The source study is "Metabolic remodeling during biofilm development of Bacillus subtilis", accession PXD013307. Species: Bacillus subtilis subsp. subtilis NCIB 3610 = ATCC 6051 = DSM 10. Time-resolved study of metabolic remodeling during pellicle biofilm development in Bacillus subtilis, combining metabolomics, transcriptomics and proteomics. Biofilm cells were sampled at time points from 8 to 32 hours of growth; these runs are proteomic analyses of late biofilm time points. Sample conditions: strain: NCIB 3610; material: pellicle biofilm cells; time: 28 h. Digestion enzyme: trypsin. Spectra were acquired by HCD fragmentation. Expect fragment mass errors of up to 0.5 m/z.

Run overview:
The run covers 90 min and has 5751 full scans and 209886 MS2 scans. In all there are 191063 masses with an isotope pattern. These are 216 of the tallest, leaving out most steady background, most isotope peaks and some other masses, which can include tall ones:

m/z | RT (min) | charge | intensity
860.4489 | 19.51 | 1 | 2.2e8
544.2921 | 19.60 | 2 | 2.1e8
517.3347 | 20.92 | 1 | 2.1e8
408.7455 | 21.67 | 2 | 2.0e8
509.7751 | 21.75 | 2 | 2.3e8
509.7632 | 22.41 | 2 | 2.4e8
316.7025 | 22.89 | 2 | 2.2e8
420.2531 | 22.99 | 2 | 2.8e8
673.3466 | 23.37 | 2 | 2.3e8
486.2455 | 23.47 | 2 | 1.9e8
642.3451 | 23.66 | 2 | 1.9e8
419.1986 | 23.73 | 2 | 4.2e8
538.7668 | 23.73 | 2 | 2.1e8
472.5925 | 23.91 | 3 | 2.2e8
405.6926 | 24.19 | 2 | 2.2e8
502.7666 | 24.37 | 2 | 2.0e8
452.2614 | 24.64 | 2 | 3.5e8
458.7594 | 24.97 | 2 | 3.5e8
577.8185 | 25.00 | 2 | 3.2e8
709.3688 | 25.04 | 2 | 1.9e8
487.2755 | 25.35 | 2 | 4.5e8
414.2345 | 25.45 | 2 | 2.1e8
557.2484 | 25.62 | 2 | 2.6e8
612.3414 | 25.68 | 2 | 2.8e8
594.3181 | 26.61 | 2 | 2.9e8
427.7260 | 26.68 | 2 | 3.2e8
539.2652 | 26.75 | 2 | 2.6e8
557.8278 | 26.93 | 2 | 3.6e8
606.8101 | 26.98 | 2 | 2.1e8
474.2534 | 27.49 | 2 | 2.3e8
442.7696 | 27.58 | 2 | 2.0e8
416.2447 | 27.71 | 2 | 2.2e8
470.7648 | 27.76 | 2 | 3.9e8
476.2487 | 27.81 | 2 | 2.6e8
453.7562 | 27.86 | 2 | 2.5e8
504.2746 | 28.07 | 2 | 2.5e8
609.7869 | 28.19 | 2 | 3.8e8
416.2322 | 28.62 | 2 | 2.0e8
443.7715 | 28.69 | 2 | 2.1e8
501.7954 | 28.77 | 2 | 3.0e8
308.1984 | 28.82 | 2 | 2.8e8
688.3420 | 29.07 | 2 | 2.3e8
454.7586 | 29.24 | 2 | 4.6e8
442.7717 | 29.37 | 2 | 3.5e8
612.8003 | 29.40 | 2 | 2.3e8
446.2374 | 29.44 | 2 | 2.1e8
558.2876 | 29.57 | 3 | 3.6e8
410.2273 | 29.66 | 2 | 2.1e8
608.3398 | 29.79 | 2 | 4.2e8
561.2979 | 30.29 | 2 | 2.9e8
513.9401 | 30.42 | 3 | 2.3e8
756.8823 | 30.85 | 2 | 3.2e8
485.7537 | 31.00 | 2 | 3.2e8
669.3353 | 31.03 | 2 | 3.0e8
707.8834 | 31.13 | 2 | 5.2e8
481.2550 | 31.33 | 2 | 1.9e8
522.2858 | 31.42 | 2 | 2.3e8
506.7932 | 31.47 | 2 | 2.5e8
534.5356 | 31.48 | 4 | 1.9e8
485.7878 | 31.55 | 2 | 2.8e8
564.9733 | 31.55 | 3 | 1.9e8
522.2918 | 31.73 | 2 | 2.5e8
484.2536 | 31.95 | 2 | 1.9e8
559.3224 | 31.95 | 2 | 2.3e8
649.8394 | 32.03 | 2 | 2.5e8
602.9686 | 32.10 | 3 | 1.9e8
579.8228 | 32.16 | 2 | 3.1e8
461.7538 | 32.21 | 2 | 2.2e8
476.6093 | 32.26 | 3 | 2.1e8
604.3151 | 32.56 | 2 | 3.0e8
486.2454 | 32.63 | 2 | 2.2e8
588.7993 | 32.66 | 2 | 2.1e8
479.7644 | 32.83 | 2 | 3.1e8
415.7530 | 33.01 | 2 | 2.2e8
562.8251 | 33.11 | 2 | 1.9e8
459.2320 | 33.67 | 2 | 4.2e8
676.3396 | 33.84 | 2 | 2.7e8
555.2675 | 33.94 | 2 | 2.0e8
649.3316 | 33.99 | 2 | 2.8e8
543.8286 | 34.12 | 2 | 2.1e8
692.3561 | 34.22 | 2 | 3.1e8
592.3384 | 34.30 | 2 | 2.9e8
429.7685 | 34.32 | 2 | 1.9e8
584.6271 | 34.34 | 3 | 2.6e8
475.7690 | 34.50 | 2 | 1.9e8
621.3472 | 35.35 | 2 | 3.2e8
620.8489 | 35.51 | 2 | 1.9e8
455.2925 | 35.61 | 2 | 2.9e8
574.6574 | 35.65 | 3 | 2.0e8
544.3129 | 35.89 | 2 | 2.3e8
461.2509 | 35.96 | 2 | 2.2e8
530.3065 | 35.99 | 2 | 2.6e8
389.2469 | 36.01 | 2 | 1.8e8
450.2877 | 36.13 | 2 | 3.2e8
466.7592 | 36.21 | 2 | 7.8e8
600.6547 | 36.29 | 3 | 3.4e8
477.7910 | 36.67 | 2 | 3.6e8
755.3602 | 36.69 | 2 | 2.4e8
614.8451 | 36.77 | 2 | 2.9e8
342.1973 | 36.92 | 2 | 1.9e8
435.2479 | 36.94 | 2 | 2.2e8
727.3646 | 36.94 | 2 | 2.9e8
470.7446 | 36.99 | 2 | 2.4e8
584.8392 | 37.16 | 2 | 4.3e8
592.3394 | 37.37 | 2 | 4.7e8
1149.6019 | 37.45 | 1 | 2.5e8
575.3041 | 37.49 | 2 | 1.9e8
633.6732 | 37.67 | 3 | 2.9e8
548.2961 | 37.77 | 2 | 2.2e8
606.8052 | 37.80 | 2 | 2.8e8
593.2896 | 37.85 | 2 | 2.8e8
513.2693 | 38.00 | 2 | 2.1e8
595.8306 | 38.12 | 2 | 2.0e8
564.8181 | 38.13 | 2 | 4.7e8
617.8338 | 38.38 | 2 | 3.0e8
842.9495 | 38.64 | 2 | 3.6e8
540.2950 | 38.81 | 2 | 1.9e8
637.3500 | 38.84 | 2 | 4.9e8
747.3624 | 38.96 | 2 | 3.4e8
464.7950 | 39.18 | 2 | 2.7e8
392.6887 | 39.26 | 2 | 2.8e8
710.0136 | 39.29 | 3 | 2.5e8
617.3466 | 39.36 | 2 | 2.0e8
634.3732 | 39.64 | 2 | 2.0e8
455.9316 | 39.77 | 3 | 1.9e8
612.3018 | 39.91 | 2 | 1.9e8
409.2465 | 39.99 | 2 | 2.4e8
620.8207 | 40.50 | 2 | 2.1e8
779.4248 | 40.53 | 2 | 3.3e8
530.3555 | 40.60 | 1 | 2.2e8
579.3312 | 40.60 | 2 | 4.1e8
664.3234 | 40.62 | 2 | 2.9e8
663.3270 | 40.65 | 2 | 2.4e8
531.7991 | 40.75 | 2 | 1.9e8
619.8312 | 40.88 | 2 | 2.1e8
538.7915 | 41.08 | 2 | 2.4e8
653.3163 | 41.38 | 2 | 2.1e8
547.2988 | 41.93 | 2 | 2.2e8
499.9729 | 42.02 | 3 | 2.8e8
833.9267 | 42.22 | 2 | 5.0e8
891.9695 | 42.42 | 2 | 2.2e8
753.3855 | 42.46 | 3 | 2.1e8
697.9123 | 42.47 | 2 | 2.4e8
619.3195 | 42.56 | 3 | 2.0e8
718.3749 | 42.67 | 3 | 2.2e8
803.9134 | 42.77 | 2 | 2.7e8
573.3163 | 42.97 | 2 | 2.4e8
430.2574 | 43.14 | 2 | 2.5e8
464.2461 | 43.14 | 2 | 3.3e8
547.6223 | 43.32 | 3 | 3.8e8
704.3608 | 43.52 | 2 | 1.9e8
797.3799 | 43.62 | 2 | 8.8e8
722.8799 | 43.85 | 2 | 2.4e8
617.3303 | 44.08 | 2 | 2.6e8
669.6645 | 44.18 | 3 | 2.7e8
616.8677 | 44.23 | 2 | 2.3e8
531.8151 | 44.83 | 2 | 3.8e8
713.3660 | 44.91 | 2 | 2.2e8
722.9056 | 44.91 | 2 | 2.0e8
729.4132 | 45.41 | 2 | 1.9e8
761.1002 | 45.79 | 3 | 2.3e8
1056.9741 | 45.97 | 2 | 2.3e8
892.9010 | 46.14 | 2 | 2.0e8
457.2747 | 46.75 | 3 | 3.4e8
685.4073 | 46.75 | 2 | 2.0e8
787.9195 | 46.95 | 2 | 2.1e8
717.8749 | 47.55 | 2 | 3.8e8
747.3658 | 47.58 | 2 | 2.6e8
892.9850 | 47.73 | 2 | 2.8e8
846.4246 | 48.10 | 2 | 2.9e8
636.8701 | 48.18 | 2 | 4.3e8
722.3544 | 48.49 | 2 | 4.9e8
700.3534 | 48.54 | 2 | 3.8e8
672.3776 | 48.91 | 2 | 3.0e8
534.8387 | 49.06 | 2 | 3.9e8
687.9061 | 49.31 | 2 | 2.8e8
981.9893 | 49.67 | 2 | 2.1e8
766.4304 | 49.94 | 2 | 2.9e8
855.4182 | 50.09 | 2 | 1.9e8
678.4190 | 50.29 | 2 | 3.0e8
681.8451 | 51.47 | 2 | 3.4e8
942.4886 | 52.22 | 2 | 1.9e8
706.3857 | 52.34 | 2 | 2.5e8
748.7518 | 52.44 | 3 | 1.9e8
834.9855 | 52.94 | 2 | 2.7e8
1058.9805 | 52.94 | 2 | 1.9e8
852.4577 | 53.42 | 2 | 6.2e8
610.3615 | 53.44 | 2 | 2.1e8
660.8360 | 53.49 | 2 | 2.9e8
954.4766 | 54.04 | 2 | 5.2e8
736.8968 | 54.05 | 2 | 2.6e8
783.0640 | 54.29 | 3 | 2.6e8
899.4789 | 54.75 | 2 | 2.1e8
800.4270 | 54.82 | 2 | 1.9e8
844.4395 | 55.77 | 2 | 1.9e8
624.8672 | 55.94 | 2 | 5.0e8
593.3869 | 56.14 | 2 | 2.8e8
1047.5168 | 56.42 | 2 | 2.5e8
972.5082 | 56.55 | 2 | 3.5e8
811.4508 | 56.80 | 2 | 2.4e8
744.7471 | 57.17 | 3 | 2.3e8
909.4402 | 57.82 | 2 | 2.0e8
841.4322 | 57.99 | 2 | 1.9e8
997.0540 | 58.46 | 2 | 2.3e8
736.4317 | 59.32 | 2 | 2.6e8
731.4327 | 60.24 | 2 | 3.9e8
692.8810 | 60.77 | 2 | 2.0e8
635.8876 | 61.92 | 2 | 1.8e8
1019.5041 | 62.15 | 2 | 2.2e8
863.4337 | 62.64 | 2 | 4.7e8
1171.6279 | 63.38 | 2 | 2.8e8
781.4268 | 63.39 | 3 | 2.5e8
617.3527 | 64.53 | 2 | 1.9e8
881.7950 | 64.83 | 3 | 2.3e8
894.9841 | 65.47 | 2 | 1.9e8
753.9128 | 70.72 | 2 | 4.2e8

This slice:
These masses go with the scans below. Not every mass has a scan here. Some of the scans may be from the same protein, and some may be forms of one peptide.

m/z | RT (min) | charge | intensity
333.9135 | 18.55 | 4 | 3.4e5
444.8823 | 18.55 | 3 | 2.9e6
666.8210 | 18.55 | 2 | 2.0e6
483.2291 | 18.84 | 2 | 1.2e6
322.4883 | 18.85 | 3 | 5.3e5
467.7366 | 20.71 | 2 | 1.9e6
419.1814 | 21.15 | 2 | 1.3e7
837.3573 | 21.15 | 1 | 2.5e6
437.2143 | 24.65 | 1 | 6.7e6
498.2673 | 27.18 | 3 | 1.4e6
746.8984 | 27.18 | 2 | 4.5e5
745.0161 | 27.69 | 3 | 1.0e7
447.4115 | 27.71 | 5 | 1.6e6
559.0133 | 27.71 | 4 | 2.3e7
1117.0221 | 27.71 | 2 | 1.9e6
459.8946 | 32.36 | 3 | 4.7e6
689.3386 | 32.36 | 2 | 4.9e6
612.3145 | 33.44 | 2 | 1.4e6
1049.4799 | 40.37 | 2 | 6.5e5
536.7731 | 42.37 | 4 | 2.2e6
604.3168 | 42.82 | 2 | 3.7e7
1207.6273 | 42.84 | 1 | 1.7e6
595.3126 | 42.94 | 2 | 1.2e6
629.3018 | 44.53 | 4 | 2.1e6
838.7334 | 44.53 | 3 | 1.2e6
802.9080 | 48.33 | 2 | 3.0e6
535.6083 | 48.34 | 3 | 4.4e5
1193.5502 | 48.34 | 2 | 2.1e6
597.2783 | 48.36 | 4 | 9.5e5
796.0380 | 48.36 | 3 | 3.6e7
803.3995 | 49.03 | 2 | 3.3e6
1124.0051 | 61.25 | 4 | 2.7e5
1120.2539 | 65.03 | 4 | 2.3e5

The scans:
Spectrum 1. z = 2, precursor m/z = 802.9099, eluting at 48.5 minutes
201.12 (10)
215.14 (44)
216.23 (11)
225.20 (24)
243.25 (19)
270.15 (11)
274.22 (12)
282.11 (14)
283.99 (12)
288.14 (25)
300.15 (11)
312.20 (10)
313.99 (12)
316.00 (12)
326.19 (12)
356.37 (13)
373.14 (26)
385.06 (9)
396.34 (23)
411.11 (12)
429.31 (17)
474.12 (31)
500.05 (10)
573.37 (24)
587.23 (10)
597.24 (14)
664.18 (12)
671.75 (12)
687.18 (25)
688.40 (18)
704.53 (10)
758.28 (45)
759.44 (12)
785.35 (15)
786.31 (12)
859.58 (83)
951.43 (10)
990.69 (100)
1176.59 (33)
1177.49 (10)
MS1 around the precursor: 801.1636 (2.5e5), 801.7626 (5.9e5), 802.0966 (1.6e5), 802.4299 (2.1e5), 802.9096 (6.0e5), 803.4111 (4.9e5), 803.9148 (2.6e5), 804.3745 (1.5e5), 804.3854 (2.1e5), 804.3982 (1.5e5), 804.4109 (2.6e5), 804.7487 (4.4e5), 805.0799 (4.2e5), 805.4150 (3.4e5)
Hits:
1. ELGEWMTANVTVVR | 99%
Peak assignments:
* 990.69 = y9
* 859.58 = y8
* 758.28 = y7
* 215.14 = a2
* 1176.59 = y10
* 474.12 = y4
* 373.14 = y3
* 687.18 = y6
* 573.37 = y5
* 225.20 = b2-H2O
* 243.25 = b2
* 429.31 = b4
* 597.24 = b5-H2O
* 282.11 = b3-H2O
* 411.11 = b4-H2O
* 759.44 = y7 M+1
* 274.22 = y2
* 300.15 = b3
* 587.23 = a5
* 1177.49 = y10 M+1

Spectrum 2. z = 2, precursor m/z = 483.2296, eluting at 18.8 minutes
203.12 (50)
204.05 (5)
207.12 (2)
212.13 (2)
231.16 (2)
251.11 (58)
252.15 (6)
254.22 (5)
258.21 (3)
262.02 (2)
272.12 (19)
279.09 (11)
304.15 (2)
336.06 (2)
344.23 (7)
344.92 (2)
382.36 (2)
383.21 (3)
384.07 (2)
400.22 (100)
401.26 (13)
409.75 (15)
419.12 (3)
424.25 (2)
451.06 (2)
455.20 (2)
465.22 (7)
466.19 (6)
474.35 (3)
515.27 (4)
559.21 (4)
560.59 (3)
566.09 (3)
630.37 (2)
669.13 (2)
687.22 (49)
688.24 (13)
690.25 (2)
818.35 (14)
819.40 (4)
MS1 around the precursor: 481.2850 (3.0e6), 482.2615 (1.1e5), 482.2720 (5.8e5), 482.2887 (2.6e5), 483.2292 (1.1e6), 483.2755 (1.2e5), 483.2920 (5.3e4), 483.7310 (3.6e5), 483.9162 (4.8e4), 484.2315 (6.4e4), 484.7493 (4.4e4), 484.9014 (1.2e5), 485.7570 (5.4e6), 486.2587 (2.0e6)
Hits:
1. FMGDDPRK | 99%
Peak assignments:
* 400.22 = y3
* 251.11 = a2
* 687.22 = y6
* 409.75 = y7++
* 818.35 = y7
* 401.26 = y3 M+1
* 688.24 = y6 M+1
* 279.09 = b2
* 344.23 = y6++
* 515.27 = y4
* 474.35 = precursor-H2O++
* 566.09 = b5
* 383.21 = y3-NH3
* 258.21 = y4++
* 451.06 = b4
* 336.06 = b3
* 630.37 = y5

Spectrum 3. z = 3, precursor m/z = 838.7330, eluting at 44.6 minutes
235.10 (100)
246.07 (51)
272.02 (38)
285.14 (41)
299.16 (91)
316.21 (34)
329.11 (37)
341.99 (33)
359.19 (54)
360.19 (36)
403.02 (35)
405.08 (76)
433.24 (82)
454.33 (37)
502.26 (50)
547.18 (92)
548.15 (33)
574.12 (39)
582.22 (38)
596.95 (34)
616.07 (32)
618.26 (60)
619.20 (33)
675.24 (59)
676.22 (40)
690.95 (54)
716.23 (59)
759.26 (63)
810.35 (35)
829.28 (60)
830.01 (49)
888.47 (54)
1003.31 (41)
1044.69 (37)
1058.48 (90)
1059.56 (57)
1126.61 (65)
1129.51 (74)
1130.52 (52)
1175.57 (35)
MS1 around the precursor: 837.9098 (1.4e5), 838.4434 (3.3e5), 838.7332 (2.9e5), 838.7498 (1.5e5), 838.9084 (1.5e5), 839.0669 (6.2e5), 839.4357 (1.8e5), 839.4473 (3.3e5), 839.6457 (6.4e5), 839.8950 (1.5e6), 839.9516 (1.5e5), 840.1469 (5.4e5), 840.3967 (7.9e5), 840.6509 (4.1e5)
Hits:
1. YVNGLESSAEDMSSSLFDAHVKK | 90%
Peak assignments:
* 235.10 = a2
* 547.18 = b5
* 1126.61 = y21++
* 675.24 = y12++
* 582.22 = y5
* 1044.69 = y9
* 548.15 = b5 M+1

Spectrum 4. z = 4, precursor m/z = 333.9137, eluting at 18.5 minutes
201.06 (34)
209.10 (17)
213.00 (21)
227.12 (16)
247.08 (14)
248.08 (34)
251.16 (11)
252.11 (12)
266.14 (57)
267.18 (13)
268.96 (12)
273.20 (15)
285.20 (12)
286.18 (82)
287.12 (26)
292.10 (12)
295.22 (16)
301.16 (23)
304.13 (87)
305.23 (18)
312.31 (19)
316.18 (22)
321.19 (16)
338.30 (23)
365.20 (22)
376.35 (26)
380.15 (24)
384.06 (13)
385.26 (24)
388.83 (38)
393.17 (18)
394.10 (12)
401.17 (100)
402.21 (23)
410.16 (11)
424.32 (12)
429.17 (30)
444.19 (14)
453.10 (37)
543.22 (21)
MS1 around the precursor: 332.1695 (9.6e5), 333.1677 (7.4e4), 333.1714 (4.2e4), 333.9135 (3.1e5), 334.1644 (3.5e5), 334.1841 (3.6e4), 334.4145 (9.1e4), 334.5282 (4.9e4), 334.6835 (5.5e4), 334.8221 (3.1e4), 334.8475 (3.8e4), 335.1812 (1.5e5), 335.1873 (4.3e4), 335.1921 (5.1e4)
Hits:
1. GAHYKPDYPER | 99%
Peak assignments:
* 401.17 = y3
* 304.13 = y2
* 266.14 = b3
* 388.83 = y6++
* 453.10 = y7++
* 248.08 = b3-H2O
* 201.06 = y3++
* 429.17 = b4
* 385.26 = b7++
* 402.21 = y3 M+1

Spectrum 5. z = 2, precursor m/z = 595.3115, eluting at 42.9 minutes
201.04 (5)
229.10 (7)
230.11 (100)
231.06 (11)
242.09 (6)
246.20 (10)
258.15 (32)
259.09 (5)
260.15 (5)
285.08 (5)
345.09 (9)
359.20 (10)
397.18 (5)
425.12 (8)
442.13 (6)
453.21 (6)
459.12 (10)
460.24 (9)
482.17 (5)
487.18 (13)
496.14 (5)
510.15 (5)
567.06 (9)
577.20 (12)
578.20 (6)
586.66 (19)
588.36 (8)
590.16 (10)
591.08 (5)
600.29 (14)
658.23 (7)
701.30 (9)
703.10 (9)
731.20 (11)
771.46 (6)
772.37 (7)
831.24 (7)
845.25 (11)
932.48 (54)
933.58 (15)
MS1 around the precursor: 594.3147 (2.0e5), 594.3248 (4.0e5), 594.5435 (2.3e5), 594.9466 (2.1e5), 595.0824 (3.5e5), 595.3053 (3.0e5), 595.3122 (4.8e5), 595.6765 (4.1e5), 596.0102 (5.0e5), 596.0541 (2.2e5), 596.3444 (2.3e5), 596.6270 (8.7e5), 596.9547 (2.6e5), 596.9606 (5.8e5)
Hits:
1. QFS(-18.01)NMLQLAR | 65%
Peak assignments:
* 258.15 = b2-H2O
* 600.29 = y5
* 487.18 = y4
* 845.25 = y7
* 731.20 = y6
* 359.20 = y3
* 590.16 = b5
* 246.20 = y2
* 459.12 = b4
* 345.09 = b3
* 703.10 = b6
* 831.24 = b7
* 229.10 = y2-NH3
* 442.13 = b4-NH3

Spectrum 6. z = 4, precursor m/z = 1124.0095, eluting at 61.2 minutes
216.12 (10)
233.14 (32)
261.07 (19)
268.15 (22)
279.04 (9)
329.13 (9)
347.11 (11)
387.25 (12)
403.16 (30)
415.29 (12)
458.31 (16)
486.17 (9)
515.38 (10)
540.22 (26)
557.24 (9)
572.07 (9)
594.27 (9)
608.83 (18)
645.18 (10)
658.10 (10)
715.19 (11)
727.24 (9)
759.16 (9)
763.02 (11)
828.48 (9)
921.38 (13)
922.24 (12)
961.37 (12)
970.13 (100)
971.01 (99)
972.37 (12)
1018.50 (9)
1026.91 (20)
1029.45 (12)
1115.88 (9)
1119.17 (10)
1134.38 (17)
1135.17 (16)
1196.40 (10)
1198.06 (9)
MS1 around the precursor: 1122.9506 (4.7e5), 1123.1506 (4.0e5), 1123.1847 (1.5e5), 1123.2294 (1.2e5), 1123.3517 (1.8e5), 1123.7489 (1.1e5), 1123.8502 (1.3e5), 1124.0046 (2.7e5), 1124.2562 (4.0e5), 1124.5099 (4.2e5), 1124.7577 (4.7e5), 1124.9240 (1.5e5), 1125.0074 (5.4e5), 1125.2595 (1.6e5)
Hits:
1. IFPAVHYSM(+15.99)GGLWVDYDQMTNIPGLFAAGEC(+57.02)DYSMHGGNR | 50%
2. IFPAVHYSMGGLWVDYDQM(+15.99)TNIPGLFAAGEC(+57.02)DYSMHGGNR | 35%
Positional isomers that this scan does not fully resolve.
Peak assignments under the best match:
* 970.13 = y18++
* 233.14 = a2
* 403.16 = y4
* 540.22 = y5
* 261.07 = b2
* 1134.38 = y21++
* 458.31 = b8++
* 921.38 = y8
* 763.02 = y14++
* 1196.40 = y10
* 329.13 = y3-NH3
* 828.48 = b7
* 727.24 = y13++

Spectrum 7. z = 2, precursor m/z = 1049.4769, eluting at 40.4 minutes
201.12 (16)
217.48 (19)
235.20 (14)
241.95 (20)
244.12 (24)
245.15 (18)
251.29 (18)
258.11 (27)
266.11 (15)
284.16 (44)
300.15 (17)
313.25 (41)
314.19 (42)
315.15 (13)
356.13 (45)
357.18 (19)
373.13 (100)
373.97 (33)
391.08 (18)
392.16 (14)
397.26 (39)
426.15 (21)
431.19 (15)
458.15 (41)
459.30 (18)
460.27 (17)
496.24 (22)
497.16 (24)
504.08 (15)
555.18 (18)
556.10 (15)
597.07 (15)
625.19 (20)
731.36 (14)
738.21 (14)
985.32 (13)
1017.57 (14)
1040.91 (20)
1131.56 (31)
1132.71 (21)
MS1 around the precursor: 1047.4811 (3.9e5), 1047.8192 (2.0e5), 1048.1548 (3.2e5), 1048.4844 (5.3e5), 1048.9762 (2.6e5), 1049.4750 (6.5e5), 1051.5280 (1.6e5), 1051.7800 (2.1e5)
Hits:
1. WADIMSM(+15.99)DGTENAYVLHK as its M+1 isotope | 45%
2. WADIM(+15.99)SMDGTENAYVLHK as its M+1 isotope | 40%
Positional isomers that this scan does not fully resolve.
Peak assignments under the best match:
* 373.13 = b3
* 284.16 = y2
* 458.15 = a4
* 397.26 = y3
* 373.97 = b3 M+1
* 1131.56 = y10
* 258.11 = b2
* 496.24 = y4
* 1132.71 = y10 M+1
* 266.11 = y2-H2O

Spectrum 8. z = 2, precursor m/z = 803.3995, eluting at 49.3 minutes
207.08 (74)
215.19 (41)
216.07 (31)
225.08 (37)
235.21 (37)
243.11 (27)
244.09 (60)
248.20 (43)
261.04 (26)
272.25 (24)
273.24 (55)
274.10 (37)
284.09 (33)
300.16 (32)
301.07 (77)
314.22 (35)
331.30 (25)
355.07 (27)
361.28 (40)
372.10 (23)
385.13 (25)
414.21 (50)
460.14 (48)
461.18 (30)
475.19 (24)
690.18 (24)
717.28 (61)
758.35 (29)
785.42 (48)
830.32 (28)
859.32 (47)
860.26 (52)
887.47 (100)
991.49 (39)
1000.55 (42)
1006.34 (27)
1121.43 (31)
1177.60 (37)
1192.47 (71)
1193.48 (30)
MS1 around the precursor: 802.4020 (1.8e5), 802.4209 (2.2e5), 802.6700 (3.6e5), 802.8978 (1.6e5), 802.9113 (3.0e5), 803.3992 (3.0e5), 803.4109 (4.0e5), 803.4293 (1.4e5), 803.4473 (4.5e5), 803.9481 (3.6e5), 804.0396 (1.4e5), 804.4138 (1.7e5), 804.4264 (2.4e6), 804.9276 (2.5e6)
Hits:
1. ELGEWMTAN(+0.98)VTVVR | 30%
Peak assignments:
* 860.26 = y8
* 215.19 = a2
* 991.49 = y9
* 225.08 = b2-H2O
* 1177.60 = y10
* 300.16 = b3
* 830.32 = b7-NH3
* 243.11 = b2
* 355.07 = y3-H2O
* 272.25 = a3

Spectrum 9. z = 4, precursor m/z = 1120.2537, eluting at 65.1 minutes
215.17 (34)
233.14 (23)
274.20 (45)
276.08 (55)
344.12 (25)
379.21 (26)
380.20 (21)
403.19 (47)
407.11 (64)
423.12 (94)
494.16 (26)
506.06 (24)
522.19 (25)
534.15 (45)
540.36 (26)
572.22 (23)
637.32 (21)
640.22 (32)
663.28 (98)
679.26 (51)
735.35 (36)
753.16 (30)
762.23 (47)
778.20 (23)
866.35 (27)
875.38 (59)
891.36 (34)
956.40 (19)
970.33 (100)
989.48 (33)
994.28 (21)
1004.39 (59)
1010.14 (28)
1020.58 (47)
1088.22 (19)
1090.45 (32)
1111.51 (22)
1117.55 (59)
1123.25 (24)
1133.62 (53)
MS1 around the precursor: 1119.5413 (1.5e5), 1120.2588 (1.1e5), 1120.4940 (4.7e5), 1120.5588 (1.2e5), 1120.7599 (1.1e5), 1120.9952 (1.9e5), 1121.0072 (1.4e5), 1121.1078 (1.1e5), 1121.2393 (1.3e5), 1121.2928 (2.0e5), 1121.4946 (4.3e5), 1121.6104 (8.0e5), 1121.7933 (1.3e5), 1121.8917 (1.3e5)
Hits:
1. IFPAVHYSMGGLWVDYDQMTNIPGLFAAGEC(+57.02)DYSMHGGNR as its M+1 isotope | 35%
2. IFPAVHYSMGGLWVDYDQMTN(+0.98)IPGLFAAGEC(+57.02)DYSMHGGNR | 20%
3. IFPAVHYSMGGLWVDYDQ(+0.98)MTNIPGLFAAGEC(+57.02)DYSMHGGNR | 5%
The 1 Da shift has two readings: isotope or deamidation.
Peak assignments under the best match:
* 663.28 = y11++
* 403.19 = y4
* 540.36 = y5
* 522.19 = y5-H2O
* 233.14 = a2
* 637.32 = b12++ or a6

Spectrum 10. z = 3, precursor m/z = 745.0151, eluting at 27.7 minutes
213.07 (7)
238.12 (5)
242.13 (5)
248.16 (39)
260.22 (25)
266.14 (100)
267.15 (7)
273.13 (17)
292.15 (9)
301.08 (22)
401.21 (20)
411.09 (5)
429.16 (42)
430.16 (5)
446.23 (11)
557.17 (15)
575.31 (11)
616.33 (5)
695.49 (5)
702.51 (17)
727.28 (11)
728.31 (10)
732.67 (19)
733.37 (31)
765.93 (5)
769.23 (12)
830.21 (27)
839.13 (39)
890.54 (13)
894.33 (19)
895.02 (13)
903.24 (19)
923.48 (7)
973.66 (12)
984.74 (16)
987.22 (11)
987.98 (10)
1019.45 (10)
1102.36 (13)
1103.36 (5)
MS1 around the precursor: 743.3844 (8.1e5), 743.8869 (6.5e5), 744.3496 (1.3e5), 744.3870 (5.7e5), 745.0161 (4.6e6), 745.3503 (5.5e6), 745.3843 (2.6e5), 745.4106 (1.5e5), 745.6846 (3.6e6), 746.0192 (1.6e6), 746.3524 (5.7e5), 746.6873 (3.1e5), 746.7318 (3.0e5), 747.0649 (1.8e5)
Against scan 4, the neutral mass is about 900.40 Da heavier. Recurring here: that scan's b3 and b4. Moved by the same mass, divided by the ion's charge: that scan's y6++ to 839.13 (y13++ here), y7++ to 903.24 (y14++ here).
Hits:
1. GAHYKPDYPERNDDEWLK | 90%
Peak assignments:
* 266.14 = b3
* 429.16 = b4
* 839.13 = y13++
* 248.16 = b3-H2O
* 260.22 = y2
* 401.21 = a4
* 732.67 = y11++
* 894.33 = b15++
* 903.24 = y14++
* 702.51 = y16+++
* 984.74 = y15++
* 557.17 = b5
* 769.23 = b7
* 575.31 = y4
* 987.22 = b16++
* 446.23 = y3
* 411.09 = b4-H2O
* 242.13 = y2-H2O
* 238.12 = a3
* 430.16 = b4 M+1

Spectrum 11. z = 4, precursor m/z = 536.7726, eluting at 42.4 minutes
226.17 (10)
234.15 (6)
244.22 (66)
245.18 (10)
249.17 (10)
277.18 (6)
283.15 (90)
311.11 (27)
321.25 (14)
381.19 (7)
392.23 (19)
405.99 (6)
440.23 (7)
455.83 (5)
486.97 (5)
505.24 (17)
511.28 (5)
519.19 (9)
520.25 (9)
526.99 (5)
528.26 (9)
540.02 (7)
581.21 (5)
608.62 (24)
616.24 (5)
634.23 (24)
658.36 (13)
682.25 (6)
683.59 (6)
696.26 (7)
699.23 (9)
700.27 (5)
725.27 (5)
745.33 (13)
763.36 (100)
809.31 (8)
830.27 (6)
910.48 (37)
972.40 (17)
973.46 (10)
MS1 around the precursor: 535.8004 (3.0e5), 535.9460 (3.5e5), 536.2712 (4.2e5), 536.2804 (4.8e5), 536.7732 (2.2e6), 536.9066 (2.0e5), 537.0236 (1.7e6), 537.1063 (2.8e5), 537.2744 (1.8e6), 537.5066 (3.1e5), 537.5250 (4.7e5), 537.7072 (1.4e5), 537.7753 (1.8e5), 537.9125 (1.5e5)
Hits:
1. LGIN(+0.98)GENMVYLDLSHKDPK | 70%
2. LGINGEN(+0.98)MVYLDLSHKDPK | 10%
Positional isomers that this scan does not fully resolve.
Peak assignments under the best match:
* 244.22 = y2
* 608.62 = y10++
* 226.17 = y2-H2O
* 699.23 = b7
* 381.19 = b4-H2O
* 405.99 = y10+++
* 682.25 = b7-NH3
* 830.27 = b8
* 700.27 = b7 M+1
* 526.99 = y9++

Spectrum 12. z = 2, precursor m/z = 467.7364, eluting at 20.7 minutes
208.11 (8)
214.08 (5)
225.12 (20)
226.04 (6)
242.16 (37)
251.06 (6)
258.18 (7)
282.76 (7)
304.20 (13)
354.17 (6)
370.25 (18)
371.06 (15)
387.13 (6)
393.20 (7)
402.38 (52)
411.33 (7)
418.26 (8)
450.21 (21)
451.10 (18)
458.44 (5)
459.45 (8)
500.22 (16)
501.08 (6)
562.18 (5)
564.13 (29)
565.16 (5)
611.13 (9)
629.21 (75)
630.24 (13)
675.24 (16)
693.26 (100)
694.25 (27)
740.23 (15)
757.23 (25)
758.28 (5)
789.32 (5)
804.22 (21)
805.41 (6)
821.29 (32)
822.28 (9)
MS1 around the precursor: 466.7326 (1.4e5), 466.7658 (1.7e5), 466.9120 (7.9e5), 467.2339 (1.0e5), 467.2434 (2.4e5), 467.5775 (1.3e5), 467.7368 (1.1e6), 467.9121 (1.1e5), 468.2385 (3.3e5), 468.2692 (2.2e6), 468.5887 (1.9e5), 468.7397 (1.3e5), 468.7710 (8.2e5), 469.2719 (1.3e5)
Hits:
1. IQELM(+15.99)ER | 95%
Peak assignments:
* 693.26 = y5
* 242.16 = b2
* 821.29 = y6
* 564.13 = y4
* 694.25 = y5 M+1
* 804.22 = y6-NH3
* 225.12 = b2-NH3
* 451.10 = y3
* 675.24 = y5-H2O
* 371.06 = b3
* 304.20 = y2
* 822.28 = y6 M+1
* 282.76 = y4++
* 411.33 = y6++
* 805.41 = y6-NH3 M+1
* 354.17 = b3-NH3
* 565.16 = y4 M+1
* 214.08 = a2

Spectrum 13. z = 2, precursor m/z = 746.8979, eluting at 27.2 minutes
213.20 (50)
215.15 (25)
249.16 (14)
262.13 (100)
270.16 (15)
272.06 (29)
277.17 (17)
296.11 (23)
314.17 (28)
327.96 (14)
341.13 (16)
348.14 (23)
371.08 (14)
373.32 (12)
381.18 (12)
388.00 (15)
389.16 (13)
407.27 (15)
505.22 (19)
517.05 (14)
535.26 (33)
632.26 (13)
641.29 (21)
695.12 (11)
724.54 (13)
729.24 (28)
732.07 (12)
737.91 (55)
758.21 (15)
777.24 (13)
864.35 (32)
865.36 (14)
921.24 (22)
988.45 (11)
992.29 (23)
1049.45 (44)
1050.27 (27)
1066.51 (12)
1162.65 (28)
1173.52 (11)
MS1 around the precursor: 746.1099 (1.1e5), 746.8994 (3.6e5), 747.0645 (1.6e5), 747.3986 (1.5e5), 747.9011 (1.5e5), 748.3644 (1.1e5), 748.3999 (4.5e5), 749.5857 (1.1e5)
Hits:
1. VITLGAYNRNESR | 99%
Peak assignments:
* 262.13 = y2
* 737.91 = precursor-H2O++
* 213.20 = b2
* 1049.45 = y9-NH3
* 314.17 = b3
* 1050.27 = y9-NH3 M+1
* 296.11 = b3-H2O
* 505.22 = y4
* 1066.51 = y9
* 988.45 = b9

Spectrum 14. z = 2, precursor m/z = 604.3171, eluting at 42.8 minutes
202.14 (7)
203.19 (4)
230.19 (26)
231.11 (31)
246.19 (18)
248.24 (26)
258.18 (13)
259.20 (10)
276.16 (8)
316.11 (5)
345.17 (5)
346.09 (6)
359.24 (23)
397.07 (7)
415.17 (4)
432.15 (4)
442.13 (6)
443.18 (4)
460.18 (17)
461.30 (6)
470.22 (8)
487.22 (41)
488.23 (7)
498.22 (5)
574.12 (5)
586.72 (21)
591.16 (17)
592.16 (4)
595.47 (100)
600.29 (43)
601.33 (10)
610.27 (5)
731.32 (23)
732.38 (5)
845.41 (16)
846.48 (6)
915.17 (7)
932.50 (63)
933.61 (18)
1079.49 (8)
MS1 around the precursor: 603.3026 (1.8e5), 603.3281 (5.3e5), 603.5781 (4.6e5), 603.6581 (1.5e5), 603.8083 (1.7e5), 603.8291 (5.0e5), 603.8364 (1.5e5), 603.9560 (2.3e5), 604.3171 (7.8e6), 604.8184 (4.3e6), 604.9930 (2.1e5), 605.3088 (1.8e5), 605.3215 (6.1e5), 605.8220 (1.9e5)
Hits:
1. QFSNMLQLAR | 99%
Peak assignments:
* 595.47 = precursor-H2O++
* 932.50 = y8
* 600.29 = y5
* 487.22 = y4
* 359.24 = y3
* 731.32 = y6
* 246.19 = y2
* 933.61 = y8 M+1
* 591.16 = b5-NH3
* 460.18 = b4-NH3
* 845.41 = y7
* 258.18 = b2-H2O
* 601.33 = y5 M+1
* 470.22 = y4-NH3
* 276.16 = b2
* 1079.49 = y9
* 488.23 = y4 M+1
* 346.09 = b3-NH3
* 846.48 = y7 M+1
* 461.30 = b4-NH3 M+1
* 732.38 = y6 M+1
* 345.17 = b3-H2O
* 592.16 = b5-NH3 M+1

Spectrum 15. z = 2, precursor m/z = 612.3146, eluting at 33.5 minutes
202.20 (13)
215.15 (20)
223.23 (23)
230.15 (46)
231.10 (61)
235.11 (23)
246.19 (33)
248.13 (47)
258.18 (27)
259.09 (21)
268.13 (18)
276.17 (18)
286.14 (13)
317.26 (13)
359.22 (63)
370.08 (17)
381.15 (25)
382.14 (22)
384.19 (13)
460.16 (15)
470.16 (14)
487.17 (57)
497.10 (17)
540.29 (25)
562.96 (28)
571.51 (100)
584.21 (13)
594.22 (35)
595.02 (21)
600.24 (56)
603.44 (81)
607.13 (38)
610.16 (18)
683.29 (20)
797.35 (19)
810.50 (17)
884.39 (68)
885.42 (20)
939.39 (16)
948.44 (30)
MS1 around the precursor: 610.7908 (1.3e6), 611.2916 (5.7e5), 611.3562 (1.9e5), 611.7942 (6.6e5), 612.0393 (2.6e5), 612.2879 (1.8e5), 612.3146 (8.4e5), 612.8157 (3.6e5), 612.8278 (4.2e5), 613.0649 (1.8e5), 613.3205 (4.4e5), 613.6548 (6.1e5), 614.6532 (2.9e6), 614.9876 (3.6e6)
Relative to scan 14, this peptide measures about 16.00 Da heavier. Recurring here: that scan's b2, y2, y3, y4 and y5. Moved by the same mass: that scan's y8 to 948.44.
Hits:
1. QFSNM(+15.99)LQLAR | 99%
Peak assignments:
* 603.44 = precursor-H2O++
* 359.22 = y3
* 487.17 = y4
* 600.24 = y5
* 248.13 = a2
* 246.19 = y2
* 948.44 = y8
* 258.18 = b2-H2O
* 276.17 = b2
* 460.16 = b4-NH3
* 470.16 = y4-NH3

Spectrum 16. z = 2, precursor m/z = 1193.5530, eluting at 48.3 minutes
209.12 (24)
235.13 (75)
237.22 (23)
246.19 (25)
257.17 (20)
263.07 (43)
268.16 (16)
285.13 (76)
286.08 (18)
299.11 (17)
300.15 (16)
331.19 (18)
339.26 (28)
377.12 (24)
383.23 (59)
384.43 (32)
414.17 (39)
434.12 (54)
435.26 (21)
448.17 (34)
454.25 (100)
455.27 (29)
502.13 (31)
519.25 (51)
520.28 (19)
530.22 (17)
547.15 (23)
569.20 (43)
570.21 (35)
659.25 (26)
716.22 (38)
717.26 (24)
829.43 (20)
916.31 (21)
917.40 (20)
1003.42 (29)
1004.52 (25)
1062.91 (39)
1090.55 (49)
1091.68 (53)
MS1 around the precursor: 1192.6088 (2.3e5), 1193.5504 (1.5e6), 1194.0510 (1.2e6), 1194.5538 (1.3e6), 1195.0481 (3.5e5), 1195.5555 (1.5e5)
Compared with scan 3, the neutral mass is about 128.09 Da lighter. Shared peaks include scan 3's b5. Moved by the same mass, divided by the ion's charge: that scan's y5 to 454.25 (y4 here), y9 to 916.31 (y8 here), y21++ to 1062.91 (y20++ here).
Hits:
1. YVNGLESSAEDMSSSLFDAHVK | 99%
Peak assignments:
* 454.25 = y4
* 235.13 = a2
* 383.23 = y3
* 434.12 = b4
* 519.25 = a5
* 1090.55 = y10
* 263.07 = b2
* 569.20 = y5
* 1062.91 = y20++
* 716.22 = y6
* 1003.42 = y9
* 455.27 = y4 M+1
* 659.25 = b6-NH3
* 246.19 = y2
* 377.12 = b3
* 547.15 = b5
* 916.31 = y8
* 435.26 = b4 M+1
* 829.43 = y7
* 530.22 = b5-NH3

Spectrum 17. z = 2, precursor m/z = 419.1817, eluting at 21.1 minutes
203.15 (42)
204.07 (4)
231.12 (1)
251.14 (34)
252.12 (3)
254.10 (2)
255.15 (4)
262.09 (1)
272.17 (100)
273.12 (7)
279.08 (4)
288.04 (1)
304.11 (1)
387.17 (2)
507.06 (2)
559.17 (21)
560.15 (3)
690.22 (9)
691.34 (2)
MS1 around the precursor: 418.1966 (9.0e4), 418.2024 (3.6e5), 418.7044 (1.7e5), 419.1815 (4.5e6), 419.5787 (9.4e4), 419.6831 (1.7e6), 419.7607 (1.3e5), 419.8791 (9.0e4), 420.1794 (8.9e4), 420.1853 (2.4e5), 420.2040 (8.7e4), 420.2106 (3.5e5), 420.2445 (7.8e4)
Relative to scan 2, this peptide measures about 128.10 Da lighter. The peaks in common include that scan's b2. Shifted by that mass: scan 2's y3 to 272.17 (y2 here), y4 to 387.17 (y3 here), y6 to 559.17 (y5 here), y7 to 690.22 (y6 here).
Hits:
1. FMGDDPR | 99%
Peak assignments:
* 272.17 = y2
* 251.14 = a2
* 559.17 = y5
* 690.22 = y6
* 255.15 = y2-NH3
* 279.08 = b2
* 560.15 = y5 M+1
* 254.10 = y2-H2O
* 691.34 = y6 M+1
* 387.17 = y3

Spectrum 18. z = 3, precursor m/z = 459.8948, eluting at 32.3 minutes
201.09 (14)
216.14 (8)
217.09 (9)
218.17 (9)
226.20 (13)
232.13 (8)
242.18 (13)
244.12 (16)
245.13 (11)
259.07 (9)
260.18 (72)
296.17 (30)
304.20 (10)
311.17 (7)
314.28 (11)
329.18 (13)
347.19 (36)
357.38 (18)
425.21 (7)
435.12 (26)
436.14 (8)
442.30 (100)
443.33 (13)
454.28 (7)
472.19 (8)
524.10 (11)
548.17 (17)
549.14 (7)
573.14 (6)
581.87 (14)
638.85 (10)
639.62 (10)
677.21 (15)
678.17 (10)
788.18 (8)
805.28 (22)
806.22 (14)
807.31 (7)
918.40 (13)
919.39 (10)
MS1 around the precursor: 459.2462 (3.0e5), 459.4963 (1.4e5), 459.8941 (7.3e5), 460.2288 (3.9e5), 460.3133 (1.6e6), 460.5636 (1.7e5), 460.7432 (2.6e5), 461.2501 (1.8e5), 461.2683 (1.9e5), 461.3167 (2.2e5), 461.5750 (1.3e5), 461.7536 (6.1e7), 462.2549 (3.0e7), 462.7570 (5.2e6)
Hits:
1. TDDKIQELMER | 99%
Peak assignments:
* 435.12 = y3
* 805.28 = y6
* 548.17 = y4
* 677.21 = y5
* 806.22 = y6 M+1
* 918.40 = y7
* 524.10 = y8++
* 304.20 = y2
* 638.85 = y10++
* 919.39 = y7 M+1
* 217.09 = b2
* 436.14 = y3 M+1
* 788.18 = y6-NH3
* 472.19 = b8++
* 549.14 = y4 M+1
* 573.14 = b5

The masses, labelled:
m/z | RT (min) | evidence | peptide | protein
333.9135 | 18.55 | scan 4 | GAHYKPDYPER | sdhA
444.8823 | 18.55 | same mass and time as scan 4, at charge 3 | GAHYKPDYPER | sdhA
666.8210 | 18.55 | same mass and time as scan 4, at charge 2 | GAHYKPDYPER | sdhA
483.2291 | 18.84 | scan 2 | FMGDDPRK | sdhA
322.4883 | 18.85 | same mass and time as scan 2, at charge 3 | FMGDDPRK | sdhA
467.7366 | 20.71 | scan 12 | IQELM(+15.99)ER | sdhA
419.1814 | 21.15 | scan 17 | FMGDDPR | sdhA
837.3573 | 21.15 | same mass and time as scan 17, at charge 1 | FMGDDPR | sdhA
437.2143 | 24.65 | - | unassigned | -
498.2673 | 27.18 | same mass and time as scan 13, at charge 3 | VITLGAYNRNESR | sdhA
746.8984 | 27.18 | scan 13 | VITLGAYNRNESR | sdhA
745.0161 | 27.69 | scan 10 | GAHYKPDYPERNDDEWLK | sdhA
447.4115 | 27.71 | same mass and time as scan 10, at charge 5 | GAHYKPDYPERNDDEWLK | sdhA
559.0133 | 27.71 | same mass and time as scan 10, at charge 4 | GAHYKPDYPERNDDEWLK | sdhA
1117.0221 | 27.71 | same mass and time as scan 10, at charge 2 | GAHYKPDYPERNDDEWLK | sdhA
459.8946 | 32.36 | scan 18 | TDDKIQELMER | sdhA
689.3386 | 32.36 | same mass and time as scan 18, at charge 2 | TDDKIQELMER | sdhA
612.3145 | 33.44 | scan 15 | QFSNM(+15.99)LQLAR | sdhA
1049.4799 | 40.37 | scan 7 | WADIMSM(+15.99)DGTENAYVLHK as its M+1 isotope (site uncertain) | sdhA
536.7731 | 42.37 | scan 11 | LGIN(+0.98)GENMVYLDLSHKDPK (uncertain) | sdhA, if the peptide is right
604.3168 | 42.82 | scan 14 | QFSNMLQLAR | sdhA
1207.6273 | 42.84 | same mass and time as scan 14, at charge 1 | QFSNMLQLAR | sdhA
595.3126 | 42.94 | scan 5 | QFS(-18.01)NMLQLAR (uncertain) | sdhA, if the peptide is right
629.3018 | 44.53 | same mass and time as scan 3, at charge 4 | YVNGLESSAEDMSSSLFDAHVKK | sdhA
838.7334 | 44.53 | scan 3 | YVNGLESSAEDMSSSLFDAHVKK | sdhA
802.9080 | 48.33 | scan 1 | ELGEWMTANVTVVR | sdhA
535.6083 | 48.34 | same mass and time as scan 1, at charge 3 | ELGEWMTANVTVVR | sdhA
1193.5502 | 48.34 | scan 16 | YVNGLESSAEDMSSSLFDAHVK | sdhA
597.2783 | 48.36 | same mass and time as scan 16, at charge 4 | YVNGLESSAEDMSSSLFDAHVK | sdhA
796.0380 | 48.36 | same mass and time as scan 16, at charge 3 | YVNGLESSAEDMSSSLFDAHVK | sdhA
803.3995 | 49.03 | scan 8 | ELGEWMTAN(+0.98)VTVVR (only a guess) | sdhA, if the peptide is right
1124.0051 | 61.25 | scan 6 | IFPAVHYSM(+15.99)GGLWVDYDQMTNIPGLFAAGEC(+57.02)DYSMHGGNR (site uncertain) | sdhA
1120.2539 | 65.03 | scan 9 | IFPAVHYSMGGLWVDYDQMTNIPGLFAAGEC(+57.02)DYSMHGGNR as its M+1 isotope (only a guess) | sdhA, if the peptide is right

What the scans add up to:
- Scans 1, 2, 3, 4, 6, 7, 10, 12, 13, 14, 15, 16, 17 and 18: 13 peptides of Succinate dehydrogenase flavoprotein subunit (sdhA, P08065). These scans cover residues 335-342, 347-386, 409-431, 436-467, 475-485 and 507-547 of its 586 residues. Scans 5, 8, 9 and 11 may belong here too.